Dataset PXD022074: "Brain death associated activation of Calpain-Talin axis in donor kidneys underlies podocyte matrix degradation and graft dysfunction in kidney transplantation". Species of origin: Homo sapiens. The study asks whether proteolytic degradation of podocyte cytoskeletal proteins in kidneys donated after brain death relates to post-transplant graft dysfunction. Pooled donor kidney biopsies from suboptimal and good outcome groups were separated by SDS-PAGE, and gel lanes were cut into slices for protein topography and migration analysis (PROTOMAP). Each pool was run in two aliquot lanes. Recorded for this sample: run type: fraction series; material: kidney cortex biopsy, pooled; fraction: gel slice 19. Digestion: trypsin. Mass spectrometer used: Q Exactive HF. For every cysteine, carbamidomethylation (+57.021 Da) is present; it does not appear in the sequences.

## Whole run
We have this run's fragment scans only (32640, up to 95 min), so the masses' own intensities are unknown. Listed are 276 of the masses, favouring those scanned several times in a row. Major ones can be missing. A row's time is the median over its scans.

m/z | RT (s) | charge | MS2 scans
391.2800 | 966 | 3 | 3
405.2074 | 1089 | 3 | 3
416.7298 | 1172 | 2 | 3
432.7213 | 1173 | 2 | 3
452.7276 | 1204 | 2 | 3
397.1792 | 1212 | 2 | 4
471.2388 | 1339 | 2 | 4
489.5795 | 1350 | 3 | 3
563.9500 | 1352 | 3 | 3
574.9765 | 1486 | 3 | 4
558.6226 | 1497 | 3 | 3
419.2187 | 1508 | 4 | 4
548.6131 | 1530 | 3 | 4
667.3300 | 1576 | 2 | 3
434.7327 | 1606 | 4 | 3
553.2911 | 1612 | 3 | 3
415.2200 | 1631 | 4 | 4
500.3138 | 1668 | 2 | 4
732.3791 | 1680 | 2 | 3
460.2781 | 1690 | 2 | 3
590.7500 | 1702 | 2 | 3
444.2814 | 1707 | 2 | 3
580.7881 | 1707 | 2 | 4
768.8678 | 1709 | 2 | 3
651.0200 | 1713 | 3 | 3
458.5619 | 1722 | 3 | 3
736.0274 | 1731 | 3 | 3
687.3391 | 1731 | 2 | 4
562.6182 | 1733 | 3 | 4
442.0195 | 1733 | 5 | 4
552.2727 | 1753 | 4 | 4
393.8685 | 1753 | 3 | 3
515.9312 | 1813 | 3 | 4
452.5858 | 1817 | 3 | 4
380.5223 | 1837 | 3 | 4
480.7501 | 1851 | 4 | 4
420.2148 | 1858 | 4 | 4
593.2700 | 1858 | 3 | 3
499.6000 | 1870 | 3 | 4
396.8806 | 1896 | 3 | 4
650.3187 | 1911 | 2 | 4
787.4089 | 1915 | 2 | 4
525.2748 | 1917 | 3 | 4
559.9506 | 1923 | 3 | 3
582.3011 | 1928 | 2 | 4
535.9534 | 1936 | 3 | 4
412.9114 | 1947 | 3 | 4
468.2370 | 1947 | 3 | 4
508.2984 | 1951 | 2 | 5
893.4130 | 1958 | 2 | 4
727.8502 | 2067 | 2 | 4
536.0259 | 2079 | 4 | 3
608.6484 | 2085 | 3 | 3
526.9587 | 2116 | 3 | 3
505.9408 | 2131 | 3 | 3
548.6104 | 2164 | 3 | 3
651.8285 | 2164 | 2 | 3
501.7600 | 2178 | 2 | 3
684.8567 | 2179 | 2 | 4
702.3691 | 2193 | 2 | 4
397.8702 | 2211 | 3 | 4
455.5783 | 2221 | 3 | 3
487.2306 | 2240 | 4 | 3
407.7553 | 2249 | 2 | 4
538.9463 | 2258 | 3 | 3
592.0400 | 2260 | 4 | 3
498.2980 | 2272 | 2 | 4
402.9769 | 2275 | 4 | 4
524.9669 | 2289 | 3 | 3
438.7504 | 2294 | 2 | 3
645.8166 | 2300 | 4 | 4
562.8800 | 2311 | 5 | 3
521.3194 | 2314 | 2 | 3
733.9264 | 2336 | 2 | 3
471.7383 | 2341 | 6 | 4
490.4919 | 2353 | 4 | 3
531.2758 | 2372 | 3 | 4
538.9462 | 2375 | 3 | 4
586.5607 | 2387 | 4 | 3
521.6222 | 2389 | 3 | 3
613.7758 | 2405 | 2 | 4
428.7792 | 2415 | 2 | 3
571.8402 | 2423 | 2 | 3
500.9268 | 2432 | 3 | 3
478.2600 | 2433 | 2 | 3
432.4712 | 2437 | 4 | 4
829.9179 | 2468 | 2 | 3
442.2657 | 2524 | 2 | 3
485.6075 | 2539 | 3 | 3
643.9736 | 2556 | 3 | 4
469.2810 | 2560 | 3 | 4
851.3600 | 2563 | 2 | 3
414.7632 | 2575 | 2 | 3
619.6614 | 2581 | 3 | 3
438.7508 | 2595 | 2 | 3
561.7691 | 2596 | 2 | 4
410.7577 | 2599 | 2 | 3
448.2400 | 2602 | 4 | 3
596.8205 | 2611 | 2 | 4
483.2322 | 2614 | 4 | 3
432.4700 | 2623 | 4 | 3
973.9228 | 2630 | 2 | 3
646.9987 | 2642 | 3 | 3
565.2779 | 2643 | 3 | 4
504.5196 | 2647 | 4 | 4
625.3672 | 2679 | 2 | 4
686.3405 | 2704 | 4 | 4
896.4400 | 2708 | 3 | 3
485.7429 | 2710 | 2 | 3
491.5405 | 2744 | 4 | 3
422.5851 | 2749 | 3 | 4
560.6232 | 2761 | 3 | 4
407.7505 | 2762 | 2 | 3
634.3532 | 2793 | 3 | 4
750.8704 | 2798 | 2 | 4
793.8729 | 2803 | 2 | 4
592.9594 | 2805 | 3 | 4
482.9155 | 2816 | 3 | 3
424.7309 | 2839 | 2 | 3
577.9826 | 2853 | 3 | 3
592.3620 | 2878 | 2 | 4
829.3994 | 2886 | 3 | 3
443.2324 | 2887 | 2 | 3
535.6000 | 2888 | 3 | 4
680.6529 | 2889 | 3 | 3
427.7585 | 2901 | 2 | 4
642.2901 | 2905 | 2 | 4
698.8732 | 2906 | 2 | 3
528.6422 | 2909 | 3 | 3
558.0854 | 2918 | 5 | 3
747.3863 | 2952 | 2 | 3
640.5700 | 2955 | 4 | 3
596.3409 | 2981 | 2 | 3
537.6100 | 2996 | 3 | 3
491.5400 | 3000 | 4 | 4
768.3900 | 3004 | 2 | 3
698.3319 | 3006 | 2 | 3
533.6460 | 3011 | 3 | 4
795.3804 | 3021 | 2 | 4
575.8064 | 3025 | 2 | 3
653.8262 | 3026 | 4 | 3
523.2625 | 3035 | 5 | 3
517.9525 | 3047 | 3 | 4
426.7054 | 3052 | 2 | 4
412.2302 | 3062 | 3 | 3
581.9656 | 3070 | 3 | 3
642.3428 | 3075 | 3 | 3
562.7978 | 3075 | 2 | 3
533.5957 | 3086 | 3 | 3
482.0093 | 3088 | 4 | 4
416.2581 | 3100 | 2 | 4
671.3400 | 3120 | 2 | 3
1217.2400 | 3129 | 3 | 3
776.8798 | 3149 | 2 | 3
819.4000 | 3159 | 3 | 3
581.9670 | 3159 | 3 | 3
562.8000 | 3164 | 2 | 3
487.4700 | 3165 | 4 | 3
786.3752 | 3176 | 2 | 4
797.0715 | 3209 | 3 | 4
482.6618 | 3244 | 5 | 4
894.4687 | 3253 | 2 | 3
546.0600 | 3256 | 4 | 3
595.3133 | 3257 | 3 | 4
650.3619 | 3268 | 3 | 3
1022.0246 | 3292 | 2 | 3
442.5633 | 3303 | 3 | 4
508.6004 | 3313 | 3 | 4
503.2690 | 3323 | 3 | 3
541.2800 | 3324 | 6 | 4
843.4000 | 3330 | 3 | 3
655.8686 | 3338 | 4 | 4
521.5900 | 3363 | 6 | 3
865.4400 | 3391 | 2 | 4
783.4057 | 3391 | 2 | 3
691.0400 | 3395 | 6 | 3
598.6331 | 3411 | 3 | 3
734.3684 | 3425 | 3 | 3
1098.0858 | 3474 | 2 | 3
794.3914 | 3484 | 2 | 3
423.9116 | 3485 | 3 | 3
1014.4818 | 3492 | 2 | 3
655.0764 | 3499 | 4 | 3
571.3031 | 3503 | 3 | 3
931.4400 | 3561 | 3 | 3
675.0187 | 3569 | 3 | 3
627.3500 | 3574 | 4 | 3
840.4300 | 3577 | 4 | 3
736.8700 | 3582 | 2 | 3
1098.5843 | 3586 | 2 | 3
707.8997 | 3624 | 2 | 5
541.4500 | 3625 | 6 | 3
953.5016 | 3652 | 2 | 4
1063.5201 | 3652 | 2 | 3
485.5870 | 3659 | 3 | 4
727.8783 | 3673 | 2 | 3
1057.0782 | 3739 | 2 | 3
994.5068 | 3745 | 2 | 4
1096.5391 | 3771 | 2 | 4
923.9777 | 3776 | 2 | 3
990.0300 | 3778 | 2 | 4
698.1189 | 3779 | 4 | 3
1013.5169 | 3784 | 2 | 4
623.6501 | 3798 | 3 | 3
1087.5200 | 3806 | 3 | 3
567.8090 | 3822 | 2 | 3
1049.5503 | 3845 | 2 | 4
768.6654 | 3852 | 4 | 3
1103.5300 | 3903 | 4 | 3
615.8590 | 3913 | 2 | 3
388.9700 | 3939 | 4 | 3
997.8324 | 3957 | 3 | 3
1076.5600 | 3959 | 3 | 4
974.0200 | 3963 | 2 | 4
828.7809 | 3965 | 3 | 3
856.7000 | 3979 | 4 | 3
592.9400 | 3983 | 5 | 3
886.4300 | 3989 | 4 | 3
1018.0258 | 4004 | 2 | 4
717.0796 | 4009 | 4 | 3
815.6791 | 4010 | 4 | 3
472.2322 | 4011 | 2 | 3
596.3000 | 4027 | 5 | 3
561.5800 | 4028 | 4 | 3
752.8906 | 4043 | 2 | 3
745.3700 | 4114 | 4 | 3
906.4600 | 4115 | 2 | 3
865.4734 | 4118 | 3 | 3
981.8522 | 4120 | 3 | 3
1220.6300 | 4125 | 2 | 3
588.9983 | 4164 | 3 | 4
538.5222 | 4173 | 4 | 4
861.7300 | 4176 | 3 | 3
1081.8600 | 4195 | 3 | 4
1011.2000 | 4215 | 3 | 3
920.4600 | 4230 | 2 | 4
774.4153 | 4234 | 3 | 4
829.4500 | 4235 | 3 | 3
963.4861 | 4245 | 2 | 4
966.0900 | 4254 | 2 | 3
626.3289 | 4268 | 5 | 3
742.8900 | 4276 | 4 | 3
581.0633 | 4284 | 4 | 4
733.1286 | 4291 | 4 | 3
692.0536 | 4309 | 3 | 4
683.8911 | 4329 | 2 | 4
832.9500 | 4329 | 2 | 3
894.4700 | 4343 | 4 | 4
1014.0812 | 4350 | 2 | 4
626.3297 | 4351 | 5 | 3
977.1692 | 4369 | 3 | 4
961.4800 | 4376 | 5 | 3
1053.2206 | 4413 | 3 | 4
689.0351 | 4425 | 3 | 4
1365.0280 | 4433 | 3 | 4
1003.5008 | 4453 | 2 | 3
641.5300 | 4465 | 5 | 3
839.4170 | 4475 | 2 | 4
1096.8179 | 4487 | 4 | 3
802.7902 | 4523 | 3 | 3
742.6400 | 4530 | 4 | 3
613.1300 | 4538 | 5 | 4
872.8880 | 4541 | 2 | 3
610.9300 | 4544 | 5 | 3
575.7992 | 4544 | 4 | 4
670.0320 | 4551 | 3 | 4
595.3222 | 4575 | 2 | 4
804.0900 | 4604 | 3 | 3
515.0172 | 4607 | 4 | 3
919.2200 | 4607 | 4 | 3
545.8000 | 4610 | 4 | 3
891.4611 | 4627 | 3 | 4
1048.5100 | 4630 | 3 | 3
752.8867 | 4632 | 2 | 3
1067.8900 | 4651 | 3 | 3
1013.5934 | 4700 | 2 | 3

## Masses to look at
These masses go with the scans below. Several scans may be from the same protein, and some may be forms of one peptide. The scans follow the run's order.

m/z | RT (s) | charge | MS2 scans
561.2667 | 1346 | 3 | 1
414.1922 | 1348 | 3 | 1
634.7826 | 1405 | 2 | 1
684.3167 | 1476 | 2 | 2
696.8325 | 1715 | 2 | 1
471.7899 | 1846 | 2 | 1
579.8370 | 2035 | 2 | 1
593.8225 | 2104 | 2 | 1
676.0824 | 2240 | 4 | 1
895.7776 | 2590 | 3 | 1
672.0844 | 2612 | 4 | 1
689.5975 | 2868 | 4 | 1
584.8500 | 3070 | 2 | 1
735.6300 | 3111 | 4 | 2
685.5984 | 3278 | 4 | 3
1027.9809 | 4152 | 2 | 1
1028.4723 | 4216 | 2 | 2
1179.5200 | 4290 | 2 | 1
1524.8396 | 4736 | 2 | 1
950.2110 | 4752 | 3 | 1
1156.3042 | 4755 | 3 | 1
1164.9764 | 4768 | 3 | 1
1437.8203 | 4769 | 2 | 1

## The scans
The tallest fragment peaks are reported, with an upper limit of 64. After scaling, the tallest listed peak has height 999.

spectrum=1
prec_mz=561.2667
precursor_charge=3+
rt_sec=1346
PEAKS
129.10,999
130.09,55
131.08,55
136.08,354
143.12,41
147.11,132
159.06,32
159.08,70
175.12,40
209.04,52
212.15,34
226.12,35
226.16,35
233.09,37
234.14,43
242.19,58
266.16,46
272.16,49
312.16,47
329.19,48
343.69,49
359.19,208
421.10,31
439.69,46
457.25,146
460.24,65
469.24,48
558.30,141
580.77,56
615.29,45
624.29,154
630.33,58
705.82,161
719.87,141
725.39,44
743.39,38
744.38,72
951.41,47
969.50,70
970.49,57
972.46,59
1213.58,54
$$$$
Possible peptides:
1. TGIYSSTSCHKTPDK, very strong, 99%
Assignments: y1-H2O = 129.10 | y1-NH3 = 130.09 | a2 = 131.08 | immonium Y = 136.08 | y1 = 147.11 | b2 = 159.08 | b3 = 272.16 | y3 = 359.19 | y4 = 460.24 | y10++ = 580.77 | y11-H2O++ = 615.29 | y11++ = 624.29 | y12++ = 705.82 | y6 = 725.39 | y8 = 972.46

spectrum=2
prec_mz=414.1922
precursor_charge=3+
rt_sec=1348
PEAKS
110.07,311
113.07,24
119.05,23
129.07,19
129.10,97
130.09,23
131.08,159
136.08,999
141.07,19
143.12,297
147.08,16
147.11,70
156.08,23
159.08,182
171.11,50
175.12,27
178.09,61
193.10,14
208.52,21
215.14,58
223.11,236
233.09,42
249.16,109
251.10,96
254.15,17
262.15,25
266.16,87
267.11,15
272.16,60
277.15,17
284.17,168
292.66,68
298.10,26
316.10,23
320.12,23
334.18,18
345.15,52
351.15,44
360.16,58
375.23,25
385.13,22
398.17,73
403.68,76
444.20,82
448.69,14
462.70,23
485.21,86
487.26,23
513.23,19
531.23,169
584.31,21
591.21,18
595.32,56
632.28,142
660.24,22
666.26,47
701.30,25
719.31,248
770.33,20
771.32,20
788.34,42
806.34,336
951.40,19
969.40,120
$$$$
Relative to scan 1, the neutral mass is about 441.22 Da lighter. The peaks in common include scan 1's b2, b3 and y1. Moved by the same mass, divided by the ion's charge: scan 1's y6 to 284.17 (y2 here), y8 to 531.23 (y4 here), y10++ to 360.16 (y6++ here), y11++ to 403.68 (y7++ here), y12++ to 485.21 (y8++ here).
Possible peptides:
1. TGIYSSTSCHK, very strong, 99%
Assignments: immonium H = 110.07 | y1-H2O = 129.10 | y1-NH3 = 130.09 | a2 = 131.08 | immonium Y = 136.08 | b2-H2O = 141.07 | internal-GI-CO = 143.12 | y1 = 147.11 | b2 = 159.08 | internal-GI = 171.11 | internal-YS-CO = 223.11 | internal-YS-H2O = 233.09 | internal-IY-CO = 249.16 | internal-YS = 251.10 | b3-H2O = 254.15 | y2-H2O = 266.16 | b3 = 272.16 | internal-IY = 277.15 | y2 = 284.17 | internal-CH = 298.10 | internal-GIY = 334.18 | y6-H2O++ = 351.15 | y6++ = 360.16 | internal-SCH = 385.13 | y7++ = 403.68 | y3 = 444.20 | y8++ = 485.21 | y4-H2O = 513.23 | y4 = 531.23 | y5 = 632.28 | y6-H2O = 701.30 | y6 = 719.31 | y7-H2O = 788.34 | y7 = 806.34 | y8-H2O = 951.40 | y8 = 969.40

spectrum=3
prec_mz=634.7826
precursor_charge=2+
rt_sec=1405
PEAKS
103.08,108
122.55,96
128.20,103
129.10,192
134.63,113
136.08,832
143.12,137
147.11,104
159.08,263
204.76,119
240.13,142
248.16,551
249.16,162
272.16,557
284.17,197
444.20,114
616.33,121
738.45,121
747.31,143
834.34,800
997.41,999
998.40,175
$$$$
Possible peptides:
1. TGIYSS[Formyl]TSCHK, very weak, 35%
2. TGIYSSTS[Formyl]CHK, very weak, 35%
3. TGIYSST[Formyl]SCHK, very weak, 20%
Assignments for the first candidate: y1-H2O = 129.10 | immonium Y = 136.08 | y1 = 147.11 | b2 = 159.08 | b3 = 272.16 | y2 = 284.17 | y3 = 444.20 | y6 = 747.31 | y7 = 834.34 | y8 = 997.41

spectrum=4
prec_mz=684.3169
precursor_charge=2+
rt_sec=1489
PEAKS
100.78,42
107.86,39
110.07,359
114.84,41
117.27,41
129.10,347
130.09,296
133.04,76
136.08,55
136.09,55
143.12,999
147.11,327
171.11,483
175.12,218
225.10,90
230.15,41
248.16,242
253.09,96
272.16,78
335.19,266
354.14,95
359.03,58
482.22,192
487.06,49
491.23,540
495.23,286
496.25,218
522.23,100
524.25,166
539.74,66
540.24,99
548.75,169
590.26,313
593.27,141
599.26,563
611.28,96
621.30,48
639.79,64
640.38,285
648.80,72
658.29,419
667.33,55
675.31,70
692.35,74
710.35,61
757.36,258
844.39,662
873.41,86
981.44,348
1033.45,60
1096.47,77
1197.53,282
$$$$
Possible peptides:
1. AVTN[Deamidated]HSVYCSTK, very strong, 99%
Assignments: immonium H = 110.07 | y1-H2O = 129.10 | y1-NH3 = 130.09 | immonium C(cam) = 133.04 | immonium Y = 136.08 | a2 = 143.12 | y1 = 147.11 | b2 = 171.11 | internal-HS = 225.10 | y2-H2O = 230.15 | y2 = 248.16 | internal-N[Deamidated]H = 253.09 | b3 = 272.16 | y3 = 335.19 | internal-TN[Deamidated]H = 354.14 | y8-H2O++ = 482.22 | y8++ = 491.23 | y4 = 495.23 | a5 = 496.25 | b5 = 524.25 | y9-H2O++ = 539.74 | y9++ = 548.75 | y10-H2O++ = 590.26 | b6-H2O = 593.27 | y10++ = 599.26 | b6 = 611.28 | y11-H2O++ = 639.79 | y11++ = 648.80 | y5 = 658.29 | parent-H2O++ = 675.31 | b7-H2O = 692.35 | b7 = 710.35 | y6 = 757.36 | y7 = 844.39 | b8 = 873.41 | y8 = 981.44 | b9 = 1033.45 | y9 = 1096.47 | y10 = 1197.53

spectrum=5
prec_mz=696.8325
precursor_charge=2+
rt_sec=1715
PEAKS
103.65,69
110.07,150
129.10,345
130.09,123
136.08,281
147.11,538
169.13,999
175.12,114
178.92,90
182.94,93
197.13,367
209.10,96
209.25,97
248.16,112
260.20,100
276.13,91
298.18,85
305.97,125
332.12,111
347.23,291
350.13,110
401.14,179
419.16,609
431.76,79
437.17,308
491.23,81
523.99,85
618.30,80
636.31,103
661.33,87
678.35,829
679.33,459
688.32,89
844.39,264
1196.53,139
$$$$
Against scan 4, the neutral mass is about 25.03 Da heavier. Recurring here: scan 4's y1, y2, y7 and y8++. Moved by the same mass: that scan's b6 to 636.31.
Possible peptides:
1. [Delta:H(2)C(2)]-AVTNHSVYCSTK, strong, 90%
Assignments: immonium H = 110.07 | y1-H2O = 129.10 | y1-NH3 = 130.09 | immonium Y = 136.08 | y1 = 147.11 | a2 = 169.13 | b2 = 197.13 | y2 = 248.16 | b3 = 298.18 | y8++ = 491.23 | b6-H2O = 618.30 | b6 = 636.31 | parent-NH3++ = 688.32 | y7 = 844.39 | y10 = 1196.53

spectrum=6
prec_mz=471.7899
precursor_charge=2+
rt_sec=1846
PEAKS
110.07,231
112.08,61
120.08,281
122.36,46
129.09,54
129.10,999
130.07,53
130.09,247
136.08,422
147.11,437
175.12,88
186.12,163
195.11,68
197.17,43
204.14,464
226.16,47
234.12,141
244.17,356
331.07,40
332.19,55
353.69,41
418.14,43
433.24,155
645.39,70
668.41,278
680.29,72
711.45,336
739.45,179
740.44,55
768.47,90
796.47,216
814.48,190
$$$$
Possible peptides:
1. [Acetyl]-RVLVTGAGK, strong, 85%
2. another sequence or form, very weak, 15%
Assignments: y1-H2O = 129.10 | y1-NH3 = 130.09 | y1 = 147.11 | y2-H2O = 186.12 | y2 = 204.14 | y4 = 332.19 | y5 = 433.24 | y7 = 645.39 | b6 = 668.41 | a7 = 711.45 | b7 = 739.45 | a8 = 768.47 | b8 = 796.47

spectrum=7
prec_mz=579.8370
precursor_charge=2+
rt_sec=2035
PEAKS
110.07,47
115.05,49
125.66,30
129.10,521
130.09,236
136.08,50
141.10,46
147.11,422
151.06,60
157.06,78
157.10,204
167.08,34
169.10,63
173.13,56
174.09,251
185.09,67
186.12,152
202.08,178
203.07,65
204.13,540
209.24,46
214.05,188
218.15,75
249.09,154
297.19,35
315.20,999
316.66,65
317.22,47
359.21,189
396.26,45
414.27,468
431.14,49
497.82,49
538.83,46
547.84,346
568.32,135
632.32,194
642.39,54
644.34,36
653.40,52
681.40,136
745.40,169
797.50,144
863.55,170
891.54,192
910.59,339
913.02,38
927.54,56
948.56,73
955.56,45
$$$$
Possible peptides:
1. TM[Oxidation]LNRIPLGK, very strong, 98%
Assignments: y1-H2O = 129.10 | y1-NH3 = 130.09 | y1 = 147.11 | b2-CH4SO = 185.09 | y2-H2O = 186.12 | y2 = 204.13 | b2 = 249.09 | b5++ = 316.66 | y3 = 317.22 | y4-H2O = 396.26 | y4 = 414.27 | parent-CH4SO++ = 547.84 | b5-CH4SO = 568.32 | b5 = 632.32 | b6-CH4SO = 681.40 | b6 = 745.40 | y7 = 797.50 | b8-CH4SO = 891.54 | y8 = 910.59 | b9-CH4SO = 948.56

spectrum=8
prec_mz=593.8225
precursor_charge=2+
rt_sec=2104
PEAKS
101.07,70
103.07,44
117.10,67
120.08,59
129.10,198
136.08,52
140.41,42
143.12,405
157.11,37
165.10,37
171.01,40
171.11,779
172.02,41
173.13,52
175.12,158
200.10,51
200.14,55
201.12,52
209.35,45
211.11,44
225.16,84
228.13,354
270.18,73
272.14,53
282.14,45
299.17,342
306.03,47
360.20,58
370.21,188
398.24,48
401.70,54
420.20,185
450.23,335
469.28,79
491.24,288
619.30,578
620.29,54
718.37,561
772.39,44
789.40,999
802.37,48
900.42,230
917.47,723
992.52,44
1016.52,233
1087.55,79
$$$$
Possible peptides:
1. VAVQAVQAMNR, very strong, 99%
Assignments: immonium Q = 101.07 | a2 = 143.12 | b2 = 171.11 | y1 = 175.12 | internal-QA = 200.10 | internal-VQ-CO = 200.14 | internal-VQ = 228.13 | b3 = 270.18 | y2-NH3 = 272.14 | internal-AVQ = 299.17 | internal-AVQA = 370.21 | b4 = 398.24 | y3 = 420.20 | b5 = 469.28 | y4 = 491.24 | y5 = 619.30 | y6 = 718.37 | y7-NH3 = 772.39 | y7 = 789.40 | y8-NH3 = 900.42 | y8 = 917.47 | y9 = 1016.52 | y10 = 1087.55

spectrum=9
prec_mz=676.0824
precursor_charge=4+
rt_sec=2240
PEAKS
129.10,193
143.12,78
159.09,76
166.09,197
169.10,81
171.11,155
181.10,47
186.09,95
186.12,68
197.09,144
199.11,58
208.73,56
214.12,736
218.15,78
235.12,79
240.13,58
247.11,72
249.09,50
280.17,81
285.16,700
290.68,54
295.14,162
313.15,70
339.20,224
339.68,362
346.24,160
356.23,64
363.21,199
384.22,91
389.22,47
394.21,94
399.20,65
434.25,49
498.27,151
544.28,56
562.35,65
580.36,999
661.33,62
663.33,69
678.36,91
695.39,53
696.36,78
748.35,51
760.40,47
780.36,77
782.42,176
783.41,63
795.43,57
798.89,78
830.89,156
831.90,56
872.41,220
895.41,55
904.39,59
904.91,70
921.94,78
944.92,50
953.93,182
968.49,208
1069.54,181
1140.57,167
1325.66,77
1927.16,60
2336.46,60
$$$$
Possible peptides:
1. VNAVNPTVVM[Oxidation]TSM[Oxidation]GQATWSDPHKAK, very strong, 99%
Assignments: y1-H2O = 129.10 | internal-AV-CO = 143.12 | immonium W = 159.09 | internal-AV = 171.11 | internal-PT-H2O = 181.10 | internal-NA = 186.09 | a2 = 186.12 | b2-NH3 = 197.09 | internal-PT = 199.11 | b2 = 214.12 | y2 = 218.15 | internal-PH = 235.12 | internal-VM[Oxidation] = 247.11 | internal-M[Oxidation]T = 249.09 | b3 = 285.16 | y5++ = 290.68 | internal-NPT-H2O = 295.14 | internal-NPT = 313.15 | y6-NH3++ = 339.68 | y3 = 346.24 | a4 = 356.23 | internal-PHK = 363.21 | b4 = 384.22 | internal-NAVN = 399.20 | internal-PHKA = 434.25 | b5 = 498.27 | internal-PTVVM[Oxidation] = 544.28 | y5 = 580.36 | y12++ = 663.33 | b7-H2O = 678.36 | y6 = 695.39 | b7 = 696.36 | y14++ = 780.36 | y7 = 782.42 | b8 = 795.43 | y15-CH4SO++ = 798.89 | y15++ = 830.89 | y16-CH4SO++ = 872.41 | y16-H2O++ = 895.41 | y16++ = 904.39 | y17-CH4SO++ = 921.94 | y17-H2O++ = 944.92 | y17++ = 953.93 | y8 = 968.49 | y9 = 1069.54 | y10 = 1140.57 | y12 = 1325.66

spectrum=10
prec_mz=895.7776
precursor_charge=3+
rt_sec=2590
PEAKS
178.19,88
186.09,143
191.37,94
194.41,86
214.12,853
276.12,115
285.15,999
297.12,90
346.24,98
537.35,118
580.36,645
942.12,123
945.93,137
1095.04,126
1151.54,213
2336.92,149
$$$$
Possible peptides:
1. VNAVNPTVVMTSM[Oxidation]GQATWSDPHKAK, weak, 45%
2. VNAVNPTVVM[Oxidation]TSMGQATWSDPHKAK, weak, 45%
Assignments for the first candidate: internal-NA = 186.09 | b2 = 214.12 | b3 = 285.15 | y3 = 346.24 | y5 = 580.36 | y17++ = 945.93 | y21++ = 1151.54

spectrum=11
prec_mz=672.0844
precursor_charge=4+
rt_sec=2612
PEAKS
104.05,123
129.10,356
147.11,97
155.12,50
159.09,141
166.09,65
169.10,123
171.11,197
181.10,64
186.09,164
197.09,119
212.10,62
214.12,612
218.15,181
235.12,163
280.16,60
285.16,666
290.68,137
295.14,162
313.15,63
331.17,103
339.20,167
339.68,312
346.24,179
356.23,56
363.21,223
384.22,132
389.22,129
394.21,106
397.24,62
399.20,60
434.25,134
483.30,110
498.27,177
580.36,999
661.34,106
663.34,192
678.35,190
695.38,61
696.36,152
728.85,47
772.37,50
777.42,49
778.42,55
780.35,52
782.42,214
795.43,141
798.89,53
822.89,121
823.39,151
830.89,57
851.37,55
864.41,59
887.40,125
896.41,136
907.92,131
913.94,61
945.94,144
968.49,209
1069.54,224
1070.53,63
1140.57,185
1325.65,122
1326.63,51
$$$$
Relative to scan 9, this peptide measures about 15.99 Da lighter. The peaks in common include scan 9's y5++, y6, y7, y8, y9, y10, y12 and y12++. Shifted by that mass, divided by the ion's charge: scan 9's y14++ to 772.37, y15++ to 822.89, y16++ to 896.41, y17++ to 945.94.
Possible peptides:
1. VNAVNPTVVM[Oxidation]TSMGQATWSDPHKAK, strong, 95%
Assignments: immonium M = 104.05 | y1-H2O = 129.10 | y1 = 147.11 | immonium W = 159.09 | internal-AV = 171.11 | internal-NA = 186.09 | b2-NH3 = 197.09 | internal-NP = 212.10 | b2 = 214.12 | y2 = 218.15 | internal-PH = 235.12 | b3 = 285.16 | y5++ = 290.68 | internal-NPT-H2O = 295.14 | internal-NPT = 313.15 | y6-NH3++ = 339.68 | y3 = 346.24 | a4 = 356.23 | internal-PHK = 363.21 | b4 = 384.22 | internal-PTVV = 397.24 | internal-NAVN = 399.20 | internal-PHKA = 434.25 | y4 = 483.30 | b5 = 498.27 | y5 = 580.36 | y12++ = 663.34 | b7-H2O = 678.35 | y6 = 695.38 | b7 = 696.36 | y13++ = 728.85 | y14++ = 772.37 | b8-H2O = 777.42 | b8-NH3 = 778.42 | y7 = 782.42 | b8 = 795.43 | y15++ = 822.89 | b23+++ = 823.39 | y16-CH4SO++ = 864.41 | y16-H2O++ = 887.40 | y16++ = 896.41 | y17++ = 945.94 | y8 = 968.49 | y9 = 1069.54 | y10 = 1140.57 | y12 = 1325.65

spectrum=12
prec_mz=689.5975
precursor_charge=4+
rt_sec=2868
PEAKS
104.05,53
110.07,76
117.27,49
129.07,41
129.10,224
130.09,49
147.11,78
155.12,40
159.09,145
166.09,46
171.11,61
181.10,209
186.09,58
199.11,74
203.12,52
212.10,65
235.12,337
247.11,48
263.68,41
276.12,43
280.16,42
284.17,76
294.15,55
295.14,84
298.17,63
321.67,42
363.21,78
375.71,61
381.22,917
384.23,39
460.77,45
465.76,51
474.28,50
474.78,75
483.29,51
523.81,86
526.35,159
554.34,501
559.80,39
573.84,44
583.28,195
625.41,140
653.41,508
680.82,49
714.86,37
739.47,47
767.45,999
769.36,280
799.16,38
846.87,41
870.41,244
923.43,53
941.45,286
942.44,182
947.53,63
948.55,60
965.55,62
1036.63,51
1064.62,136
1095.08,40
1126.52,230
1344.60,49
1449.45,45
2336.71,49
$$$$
Possible peptides:
1. IRVNAVNPTVVM[Oxidation]TSMGQATWSDPHK, strong, 90%
2. IRVNAVNPTVVMTSM[Oxidation]GQATWSDPHK, very weak, 5%
Assignments for the first candidate: immonium M = 104.05 | immonium H = 110.07 | y1-H2O = 129.10 | y1-NH3 = 130.09 | y1 = 147.11 | immonium W = 159.09 | internal-AV = 171.11 | internal-PT-H2O = 181.10 | internal-NA = 186.09 | internal-PT = 199.11 | internal-NP = 212.10 | internal-PH = 235.12 | internal-VM[Oxidation] = 247.11 | internal-PTV-H2O = 280.16 | y2 = 284.17 | internal-PTV = 298.17 | y3-H2O = 363.21 | b7-NH3++ = 375.71 | y3 = 381.22 | b7++ = 384.23 | b9-H2O++ = 474.28 | b9-NH3++ = 474.78 | b10-H2O++ = 523.81 | a5 = 526.35 | b5 = 554.34 | b11-NH3++ = 573.84 | y5 = 583.28 | a6 = 625.41 | b6 = 653.41 | b7 = 767.45 | y6 = 769.36 | y7 = 870.41 | y8-H2O = 923.43 | y8 = 941.45 | b9-H2O = 947.53 | b9 = 965.55 | a10 = 1036.63 | b10 = 1064.62 | y10 = 1126.52 | y12 = 1344.60

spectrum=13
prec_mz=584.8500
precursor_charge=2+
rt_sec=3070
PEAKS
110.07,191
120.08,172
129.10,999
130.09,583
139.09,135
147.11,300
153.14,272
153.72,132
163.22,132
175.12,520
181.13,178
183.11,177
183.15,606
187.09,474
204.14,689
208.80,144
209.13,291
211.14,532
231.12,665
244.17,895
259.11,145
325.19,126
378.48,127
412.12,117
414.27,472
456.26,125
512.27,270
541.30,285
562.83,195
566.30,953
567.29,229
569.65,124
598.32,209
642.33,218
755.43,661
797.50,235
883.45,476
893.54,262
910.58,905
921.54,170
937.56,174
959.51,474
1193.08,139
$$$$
Against scan 7, the neutral mass is about 10.03 Da heavier. The peaks in common include that scan's y1, y2, y4, y7 and y8. Shifted by that mass: that scan's b2 to 259.11, b5 to 642.33, b6 to 755.43.
Possible peptides:
1. [Delta:H(2)C(2)]-TMLNRIPLGK, strong, 85%
2. another sequence or form, very weak, 15%
Assignments: y1-H2O = 129.10 | y1-NH3 = 130.09 | y1 = 147.11 | y2 = 204.14 | a2 = 231.12 | b2 = 259.11 | y4 = 414.27 | b5 = 642.33 | b6 = 755.43 | y7 = 797.50 | y8-NH3 = 893.54 | y8 = 910.58

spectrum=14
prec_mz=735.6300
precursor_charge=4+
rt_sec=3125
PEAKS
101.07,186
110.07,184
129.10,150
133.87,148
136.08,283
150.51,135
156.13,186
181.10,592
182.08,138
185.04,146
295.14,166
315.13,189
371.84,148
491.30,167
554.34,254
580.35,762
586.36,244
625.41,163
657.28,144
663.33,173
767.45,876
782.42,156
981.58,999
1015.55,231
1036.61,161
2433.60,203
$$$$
Possible peptides:
1. IRVNAVNPTVVMTSMGQATWSDPHKAK selected as M+1, weak, 60%
2. another sequence or form, weak, 40%
Assignments: immonium Q = 101.07 | immonium H = 110.07 | y1-H2O = 129.10 | b5 = 554.34 | y5 = 580.35 | y12++ = 663.33 | b7 = 767.45 | y7 = 782.42

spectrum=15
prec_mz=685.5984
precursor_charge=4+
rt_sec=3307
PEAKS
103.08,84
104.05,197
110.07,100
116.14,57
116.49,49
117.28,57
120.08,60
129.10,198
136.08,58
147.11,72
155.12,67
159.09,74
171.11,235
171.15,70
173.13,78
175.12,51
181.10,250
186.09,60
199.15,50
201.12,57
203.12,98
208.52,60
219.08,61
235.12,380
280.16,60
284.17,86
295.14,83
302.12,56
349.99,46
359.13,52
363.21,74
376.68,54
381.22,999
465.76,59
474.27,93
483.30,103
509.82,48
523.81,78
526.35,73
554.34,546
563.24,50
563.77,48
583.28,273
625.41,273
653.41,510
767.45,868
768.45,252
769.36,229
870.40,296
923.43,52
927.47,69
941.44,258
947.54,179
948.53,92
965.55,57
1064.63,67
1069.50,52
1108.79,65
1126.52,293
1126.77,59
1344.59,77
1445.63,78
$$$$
Relative to scan 12, the neutral mass is about 16.00 Da lighter. Recurring here: scan 12's y2, y3, y5, y6, y7, y8, y10 and y12.
Possible peptides:
1. IRVNAVNPTVVMTSMGQATWSDPHK, very strong, 99%
Assignments: immonium M = 104.05 | immonium H = 110.07 | y1-H2O = 129.10 | y1 = 147.11 | immonium W = 159.09 | internal-AV = 171.11 | internal-VV-CO = 171.15 | internal-TV-CO = 173.13 | internal-NA = 186.09 | internal-VV = 199.15 | internal-TV = 201.12 | internal-SM = 219.08 | internal-PH = 235.12 | y2 = 284.17 | y3-H2O = 363.21 | y6-NH3++ = 376.68 | y3 = 381.22 | b9-H2O++ = 474.27 | b4 = 483.30 | b10-H2O++ = 523.81 | b5 = 554.34 | y10++ = 563.77 | y5 = 583.28 | a6 = 625.41 | b6 = 653.41 | b7 = 767.45 | y6 = 769.36 | y7 = 870.40 | y8-H2O = 923.43 | y8 = 941.44 | b9-H2O = 947.54 | b9-NH3 = 948.53 | b9 = 965.55 | b10 = 1064.63 | y9 = 1069.50 | y10 = 1126.52 | y12 = 1344.59 | y13 = 1445.63

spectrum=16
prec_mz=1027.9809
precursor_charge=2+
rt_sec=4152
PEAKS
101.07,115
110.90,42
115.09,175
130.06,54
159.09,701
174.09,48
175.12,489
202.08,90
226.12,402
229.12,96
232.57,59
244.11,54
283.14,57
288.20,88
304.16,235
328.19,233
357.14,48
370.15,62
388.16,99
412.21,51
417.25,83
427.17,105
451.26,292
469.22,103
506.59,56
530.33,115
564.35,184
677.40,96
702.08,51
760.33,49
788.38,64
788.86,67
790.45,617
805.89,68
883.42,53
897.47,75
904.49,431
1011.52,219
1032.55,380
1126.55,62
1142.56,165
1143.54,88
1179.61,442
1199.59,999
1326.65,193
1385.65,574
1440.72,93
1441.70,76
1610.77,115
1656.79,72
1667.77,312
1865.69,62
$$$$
Possible peptides:
1. NSWGPQWGMNGYFLIER, very strong, 99%
Assignments: immonium Q = 101.07 | immonium W = 159.09 | a2 = 174.09 | y1 = 175.12 | b2 = 202.08 | internal-PQ = 226.12 | internal-WG = 244.11 | internal-GPQ = 283.14 | y2 = 304.16 | b3-H2O = 370.15 | b3 = 388.16 | y3 = 417.25 | b4-H2O = 427.17 | internal-WGPQ = 469.22 | y4 = 530.33 | y5 = 677.40 | y13++ = 805.89 | y7 = 897.47 | y8 = 1011.52 | y9 = 1142.56 | y10 = 1199.59 | y11 = 1385.65 | y13 = 1610.77 | y14 = 1667.77
Likely co-fragmented peptide: LDVATDNFFQNPELYIR, 2+, precursor 1028.02. Ions: b2 = 229.12 | y2 = 288.20 | b3 = 328.19 | y3 = 451.26 | y4 = 564.35 | y6 = 790.45 | y7 = 904.49 | y8 = 1032.55 | y9 = 1179.61 | y11 = 1440.72 | y13 = 1656.79

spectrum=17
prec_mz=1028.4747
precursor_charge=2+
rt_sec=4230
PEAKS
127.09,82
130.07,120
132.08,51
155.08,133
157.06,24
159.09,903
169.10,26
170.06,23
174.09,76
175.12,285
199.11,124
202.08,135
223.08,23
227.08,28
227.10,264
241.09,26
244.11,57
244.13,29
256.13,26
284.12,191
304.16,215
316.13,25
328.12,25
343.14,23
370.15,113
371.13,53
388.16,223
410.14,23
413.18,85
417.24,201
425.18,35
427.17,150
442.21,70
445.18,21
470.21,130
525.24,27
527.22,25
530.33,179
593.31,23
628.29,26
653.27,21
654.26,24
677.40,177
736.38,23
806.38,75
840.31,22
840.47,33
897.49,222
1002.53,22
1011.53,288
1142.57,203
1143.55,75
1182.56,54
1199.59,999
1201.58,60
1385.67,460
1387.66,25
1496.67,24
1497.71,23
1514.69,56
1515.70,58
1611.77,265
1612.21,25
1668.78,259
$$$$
Against scan 16, the neutral mass is about 0.99 Da heavier. Shared peaks include that scan's y3, y4, y5, y7, y8, y9, y10 and y11. Shifted by that mass, divided by the ion's charge: that scan's y13 to 1611.77, y13++ to 806.38, y14 to 1668.78.
Possible peptides:
1. NSWGPQ[Deamidated]WGMNGYFLIER, very strong, 99%
Assignments: internal-GP-CO = 127.09 | internal-GP = 155.08 | immonium W = 159.09 | a2 = 174.09 | y1 = 175.12 | internal-PQ[Deamidated]-CO = 199.11 | b2 = 202.08 | internal-PQ[Deamidated] = 227.10 | internal-WG = 244.11 | internal-GPQ[Deamidated] = 284.12 | y2 = 304.16 | b3-H2O = 370.15 | b3-NH3 = 371.13 | b3 = 388.16 | internal-PQ[Deamidated]W = 413.18 | y3 = 417.24 | b4-H2O = 427.17 | b4 = 445.18 | internal-WGPQ[Deamidated] = 470.21 | y4 = 530.33 | b6-H2O = 653.27 | b6-NH3 = 654.26 | y5 = 677.40 | y13++ = 806.38 | y6 = 840.47 | y7 = 897.49 | y8 = 1011.53 | y9 = 1142.57 | y10-NH3 = 1182.56 | y10 = 1199.59 | y11 = 1385.67 | y13 = 1611.77 | y14 = 1668.78

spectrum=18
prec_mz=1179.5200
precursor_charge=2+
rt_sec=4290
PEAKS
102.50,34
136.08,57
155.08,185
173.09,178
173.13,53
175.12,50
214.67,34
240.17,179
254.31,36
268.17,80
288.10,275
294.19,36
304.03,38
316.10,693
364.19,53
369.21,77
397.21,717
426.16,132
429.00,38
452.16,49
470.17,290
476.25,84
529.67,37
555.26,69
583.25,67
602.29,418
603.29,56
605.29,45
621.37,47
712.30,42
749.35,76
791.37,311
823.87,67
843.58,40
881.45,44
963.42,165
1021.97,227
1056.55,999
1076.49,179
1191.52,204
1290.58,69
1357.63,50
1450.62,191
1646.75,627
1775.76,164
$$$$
Possible peptides:
1. [Delta:H(2)C(2)]-ECPGIEPVCVDLGDWEATER, strong, 90%
Assignments: internal-PG = 155.08 | internal-AT = 173.09 | y1 = 175.12 | internal-PGI = 268.17 | a2 = 288.10 | b2 = 316.10 | internal-PGIE = 397.21 | b4-H2O = 452.16 | b4 = 470.17 | y4 = 476.25 | a5 = 555.26 | b5 = 583.25 | y5 = 605.29 | b6 = 712.30 | y6 = 791.37 | y14++ = 823.87 | y8 = 963.42 | y18++ = 1021.97 | y9 = 1076.49 | y10 = 1191.52 | y11 = 1290.58 | y12 = 1450.62 | y14 = 1646.75 | y15 = 1775.76

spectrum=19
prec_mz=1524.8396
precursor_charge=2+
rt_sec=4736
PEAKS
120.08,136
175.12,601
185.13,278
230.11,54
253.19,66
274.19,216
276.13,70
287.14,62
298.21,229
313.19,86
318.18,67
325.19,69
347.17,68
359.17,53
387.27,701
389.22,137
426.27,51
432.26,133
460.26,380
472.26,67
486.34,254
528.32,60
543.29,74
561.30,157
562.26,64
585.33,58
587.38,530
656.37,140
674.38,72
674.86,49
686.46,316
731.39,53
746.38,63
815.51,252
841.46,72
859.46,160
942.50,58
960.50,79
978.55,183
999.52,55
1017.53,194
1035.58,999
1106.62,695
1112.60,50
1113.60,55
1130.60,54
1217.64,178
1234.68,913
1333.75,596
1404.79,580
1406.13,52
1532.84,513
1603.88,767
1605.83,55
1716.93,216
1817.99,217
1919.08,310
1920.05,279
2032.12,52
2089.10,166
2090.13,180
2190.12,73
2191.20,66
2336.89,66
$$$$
Possible peptides:
1. IAIFGATGQTGLTTLAQAVQAGYEVTVLVR, very strong, 99%
Assignments: immonium F = 120.08 | y1 = 175.12 | b2 = 185.13 | internal-QT = 230.11 | y2 = 274.19 | internal-FGA = 276.13 | internal-TGQ = 287.14 | b3 = 298.21 | internal-LAQ = 313.19 | internal-IFG = 318.18 | y3 = 387.27 | internal-AIFG = 389.22 | y4 = 486.34 | y5 = 587.38 | b7-H2O = 656.37 | b7 = 674.38 | y6 = 686.46 | y7 = 815.51 | b9-H2O = 841.46 | b9 = 859.46 | b10-H2O = 942.50 | b10 = 960.50 | y8 = 978.55 | b11-H2O = 999.52 | b11 = 1017.53 | y9 = 1035.58 | y10 = 1106.62 | b12-H2O = 1112.60 | b12-NH3 = 1113.60 | y11-NH3 = 1217.64 | y11 = 1234.68 | y12 = 1333.75 | y13 = 1404.79 | y14 = 1532.84 | y15 = 1603.88 | y17 = 1817.99 | y18 = 1919.08 | y19 = 2032.12

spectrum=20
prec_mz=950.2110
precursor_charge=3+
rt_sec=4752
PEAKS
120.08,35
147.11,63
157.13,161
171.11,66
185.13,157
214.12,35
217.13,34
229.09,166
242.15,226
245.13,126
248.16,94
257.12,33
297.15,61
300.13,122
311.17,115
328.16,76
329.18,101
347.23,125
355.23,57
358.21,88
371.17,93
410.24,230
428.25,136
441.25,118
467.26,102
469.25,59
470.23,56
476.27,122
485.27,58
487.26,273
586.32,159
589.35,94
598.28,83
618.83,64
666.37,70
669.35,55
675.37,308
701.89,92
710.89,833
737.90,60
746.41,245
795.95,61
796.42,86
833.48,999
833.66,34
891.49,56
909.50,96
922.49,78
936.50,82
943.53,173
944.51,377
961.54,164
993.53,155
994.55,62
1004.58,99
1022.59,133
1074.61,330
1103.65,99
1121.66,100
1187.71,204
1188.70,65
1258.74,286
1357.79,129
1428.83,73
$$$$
Possible peptides:
1. ALGSVGPVDLLVNNAAVALLQPFLEVTK, very strong, 99%
Assignments: immonium F = 120.08 | y1 = 147.11 | a2 = 157.13 | internal-LG = 171.11 | b2 = 185.13 | internal-VN = 214.12 | internal-PF-CO = 217.13 | internal-NN = 229.09 | b3 = 242.15 | internal-PF = 245.13 | y2 = 248.16 | internal-NAA = 257.12 | internal-NNA = 300.13 | b4-H2O = 311.17 | internal-VNN = 328.16 | b4 = 329.18 | y3 = 347.23 | internal-LLQ = 355.23 | internal-PFL = 358.21 | internal-NNAA = 371.17 | b5-H2O = 410.24 | b5 = 428.25 | internal-LVNN = 441.25 | b6-H2O = 467.26 | y4 = 476.27 | b6 = 485.27 | internal-PFLE = 487.26 | internal-PFLEV = 586.32 | y5 = 589.35 | b9 = 796.42 | y7 = 833.48 | b10-H2O = 891.49 | b10 = 909.50 | y8-H2O = 943.53 | y8-NH3 = 944.51 | y8 = 961.54 | b11-H2O = 1004.58 | b11 = 1022.59 | y9 = 1074.61 | b12-H2O = 1103.65 | b12 = 1121.66 | y10 = 1187.71 | y11 = 1258.74 | y12 = 1357.79 | y13 = 1428.83

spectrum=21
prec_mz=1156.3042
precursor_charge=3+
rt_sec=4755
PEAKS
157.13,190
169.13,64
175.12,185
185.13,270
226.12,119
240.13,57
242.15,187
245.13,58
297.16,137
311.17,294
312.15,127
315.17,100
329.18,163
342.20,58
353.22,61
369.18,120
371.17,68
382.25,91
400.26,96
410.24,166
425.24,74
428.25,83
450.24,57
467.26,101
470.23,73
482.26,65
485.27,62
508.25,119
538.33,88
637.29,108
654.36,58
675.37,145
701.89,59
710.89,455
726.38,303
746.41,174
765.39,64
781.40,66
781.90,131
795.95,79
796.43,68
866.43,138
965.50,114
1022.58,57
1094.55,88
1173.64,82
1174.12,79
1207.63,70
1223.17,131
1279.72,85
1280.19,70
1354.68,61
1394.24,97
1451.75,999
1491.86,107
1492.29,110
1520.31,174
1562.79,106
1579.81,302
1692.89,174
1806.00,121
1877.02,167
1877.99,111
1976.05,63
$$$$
Against scan 20, the neutral mass is about 618.28 Da heavier. Shared peaks include that scan's b2, b3, b4, b5, b6, b9 and b11. Shifted by that mass: scan 20's y1 to 765.39 (y6 here), y2 to 866.43 (y7 here), y3 to 965.50 (y8 here), y4 to 1094.55 (y9 here), y5 to 1207.63 (y10 here).
Possible peptides:
1. ALGSVGPVDLLVNNAAVALLQPFLEVTKEAFDR, very strong, 99%
Assignments: a2 = 157.13 | y1 = 175.12 | b2 = 185.13 | internal-QP = 226.12 | b3 = 242.15 | internal-PF = 245.13 | b4-H2O = 311.17 | internal-PVD = 312.15 | b4 = 329.18 | internal-DLL = 342.20 | internal-VGPV = 353.22 | internal-GPVD = 369.18 | internal-NNAA = 371.17 | a5 = 400.26 | b5-H2O = 410.24 | internal-PVDL = 425.24 | b5 = 428.25 | b6-H2O = 467.26 | b6 = 485.27 | y4 = 508.25 | internal-PVDLL = 538.33 | y5 = 637.29 | y12++ = 726.38 | y6 = 765.39 | y13-H2O++ = 781.40 | y13-NH3++ = 781.90 | b9 = 796.43 | y7 = 866.43 | y8 = 965.50 | b11 = 1022.58 | y9 = 1094.55 | y21++ = 1173.64 | y10 = 1207.63 | y22++ = 1223.17 | y23++ = 1279.72 | y11 = 1354.68 | y12 = 1451.75 | y28++ = 1520.31 | y13-NH3 = 1562.79 | y13 = 1579.81 | y14 = 1692.89 | y15 = 1806.00 | y16 = 1877.02 | y17 = 1976.05

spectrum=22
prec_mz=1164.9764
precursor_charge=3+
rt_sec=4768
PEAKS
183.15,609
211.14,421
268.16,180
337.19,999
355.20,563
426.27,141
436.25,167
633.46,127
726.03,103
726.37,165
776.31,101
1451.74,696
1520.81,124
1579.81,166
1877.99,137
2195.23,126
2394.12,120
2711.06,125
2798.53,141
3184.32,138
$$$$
Possible peptides:
1. [Delta:H(2)C(2)]-ALGSVGPVDLLVNNAAVALLQPFLEVTKEAFDR, weak, 40%
2. another sequence or form, weak, 60%
Assignments: a2 = 183.15 | b2 = 211.14 | b3 = 268.16 | b4-H2O = 337.19 | b4 = 355.20 | internal-ALLQ = 426.27 | b5-H2O = 436.25 | y12++ = 726.37 | y12 = 1451.74 | y13 = 1579.81

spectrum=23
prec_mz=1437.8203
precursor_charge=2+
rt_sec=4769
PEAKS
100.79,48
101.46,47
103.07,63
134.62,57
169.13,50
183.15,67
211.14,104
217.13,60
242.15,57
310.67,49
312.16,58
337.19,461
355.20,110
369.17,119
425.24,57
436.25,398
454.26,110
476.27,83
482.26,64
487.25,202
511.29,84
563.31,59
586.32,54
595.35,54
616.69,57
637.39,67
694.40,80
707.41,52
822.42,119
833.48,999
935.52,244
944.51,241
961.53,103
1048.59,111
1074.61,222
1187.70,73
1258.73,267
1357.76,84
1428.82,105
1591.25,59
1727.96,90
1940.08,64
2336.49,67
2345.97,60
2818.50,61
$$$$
Compared with scan 20, this peptide measures about 26.01 Da heavier. Shared peaks include that scan's y4, y7, y8, y9, y10, y11 and y13. Moved by the same mass: scan 20's b2 to 211.14, b4 to 355.20, b5 to 454.26, b6 to 511.29, b9 to 822.42.
Possible peptides:
1. [Delta:H(2)C(2)]-ALGSVGPVDLLVNNAAVALLQPFLEVTK, strong, 90%
Assignments: a2 = 183.15 | b2 = 211.14 | internal-LQ = 242.15 | internal-PVD = 312.16 | b4-H2O = 337.19 | b4 = 355.20 | internal-GPVD = 369.17 | internal-PVDL = 425.24 | b5-H2O = 436.25 | b5 = 454.26 | y4 = 476.27 | internal-PFLE = 487.25 | b6 = 511.29 | internal-PFLEV = 586.32 | internal-PVDLLV = 637.39 | b8 = 707.41 | b9 = 822.42 | y7 = 833.48 | b10 = 935.52 | y8-NH3 = 944.51 | y8 = 961.53 | b11 = 1048.59 | y9 = 1074.61 | y10 = 1187.70 | y11 = 1258.73 | b14-H2O = 1357.76 | y13 = 1428.82 | y16 = 1727.96 | y18 = 1940.08

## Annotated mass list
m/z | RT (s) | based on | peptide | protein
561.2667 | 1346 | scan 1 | TGIYSSTSCHKTPDK | CTSH
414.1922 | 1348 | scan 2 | TGIYSSTSCHK | CTSH
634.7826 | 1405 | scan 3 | TGIYSS[Formyl]TSCHK (site uncertain) | CTSH
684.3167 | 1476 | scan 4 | AVTN[Deamidated]HSVYCSTK | DCXR
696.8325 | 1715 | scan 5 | [Delta:H(2)C(2)]-AVTNHSVYCSTK | DCXR
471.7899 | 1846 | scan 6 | [Acetyl]-RVLVTGAGK | DCXR
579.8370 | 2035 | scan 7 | TM[Oxidation]LNRIPLGK | DCXR
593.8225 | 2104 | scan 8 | VAVQAVQAMNR | GUK1
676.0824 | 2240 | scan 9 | VNAVNPTVVM[Oxidation]TSM[Oxidation]GQATWSDPHKAK | DCXR
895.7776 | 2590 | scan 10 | VNAVNPTVVMTSM[Oxidation]GQATWSDPHKAK (site uncertain) | DCXR
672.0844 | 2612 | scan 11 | VNAVNPTVVM[Oxidation]TSMGQATWSDPHKAK | DCXR
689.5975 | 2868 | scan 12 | IRVNAVNPTVVM[Oxidation]TSMGQATWSDPHK (site uncertain) | DCXR
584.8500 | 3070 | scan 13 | [Delta:H(2)C(2)]-TMLNRIPLGK | DCXR
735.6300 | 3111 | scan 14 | IRVNAVNPTVVMTSMGQATWSDPHKAK selected as M+1 (uncertain) | DCXR, if the peptide is right
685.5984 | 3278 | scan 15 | IRVNAVNPTVVMTSMGQATWSDPHK | DCXR
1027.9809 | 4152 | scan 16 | NSWGPQWGMNGYFLIER | CTSH
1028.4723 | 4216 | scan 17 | NSWGPQ[Deamidated]WGMNGYFLIER | CTSH
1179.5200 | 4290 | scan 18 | [Delta:H(2)C(2)]-ECPGIEPVCVDLGDWEATER | DCXR
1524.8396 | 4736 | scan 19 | IAIFGATGQTGLTTLAQAVQAGYEVTVLVR | BLVRB
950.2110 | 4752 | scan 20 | ALGSVGPVDLLVNNAAVALLQPFLEVTK | DCXR
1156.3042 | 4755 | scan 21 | ALGSVGPVDLLVNNAAVALLQPFLEVTKEAFDR | DCXR
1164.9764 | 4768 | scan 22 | [Delta:H(2)C(2)]-ALGSVGPVDLLVNNAAVALLQPFLEVTKEAFDR (only a guess) | DCXR, if the peptide is right
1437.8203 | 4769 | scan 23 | [Delta:H(2)C(2)]-ALGSVGPVDLLVNNAAVALLQPFLEVTK | DCXR

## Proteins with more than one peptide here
- Scans 1, 2, 3, 16 and 17: 3 peptides of Pro-cathepsin H (CTSH, P09668). These scans cover residues 264-278 and 301-317 of its 335 residues.
- Scans 4, 5, 6, 7, 9, 10, 11, 12, 13, 15, 18, 20, 21 and 23: 8 peptides of L-xylulose reductase (DCXR, Q7Z4W1). These scans cover residues 9-17, 50-102, 142-153 and 172-208 of its 244 residues. Scans 14 and 22 may belong here too.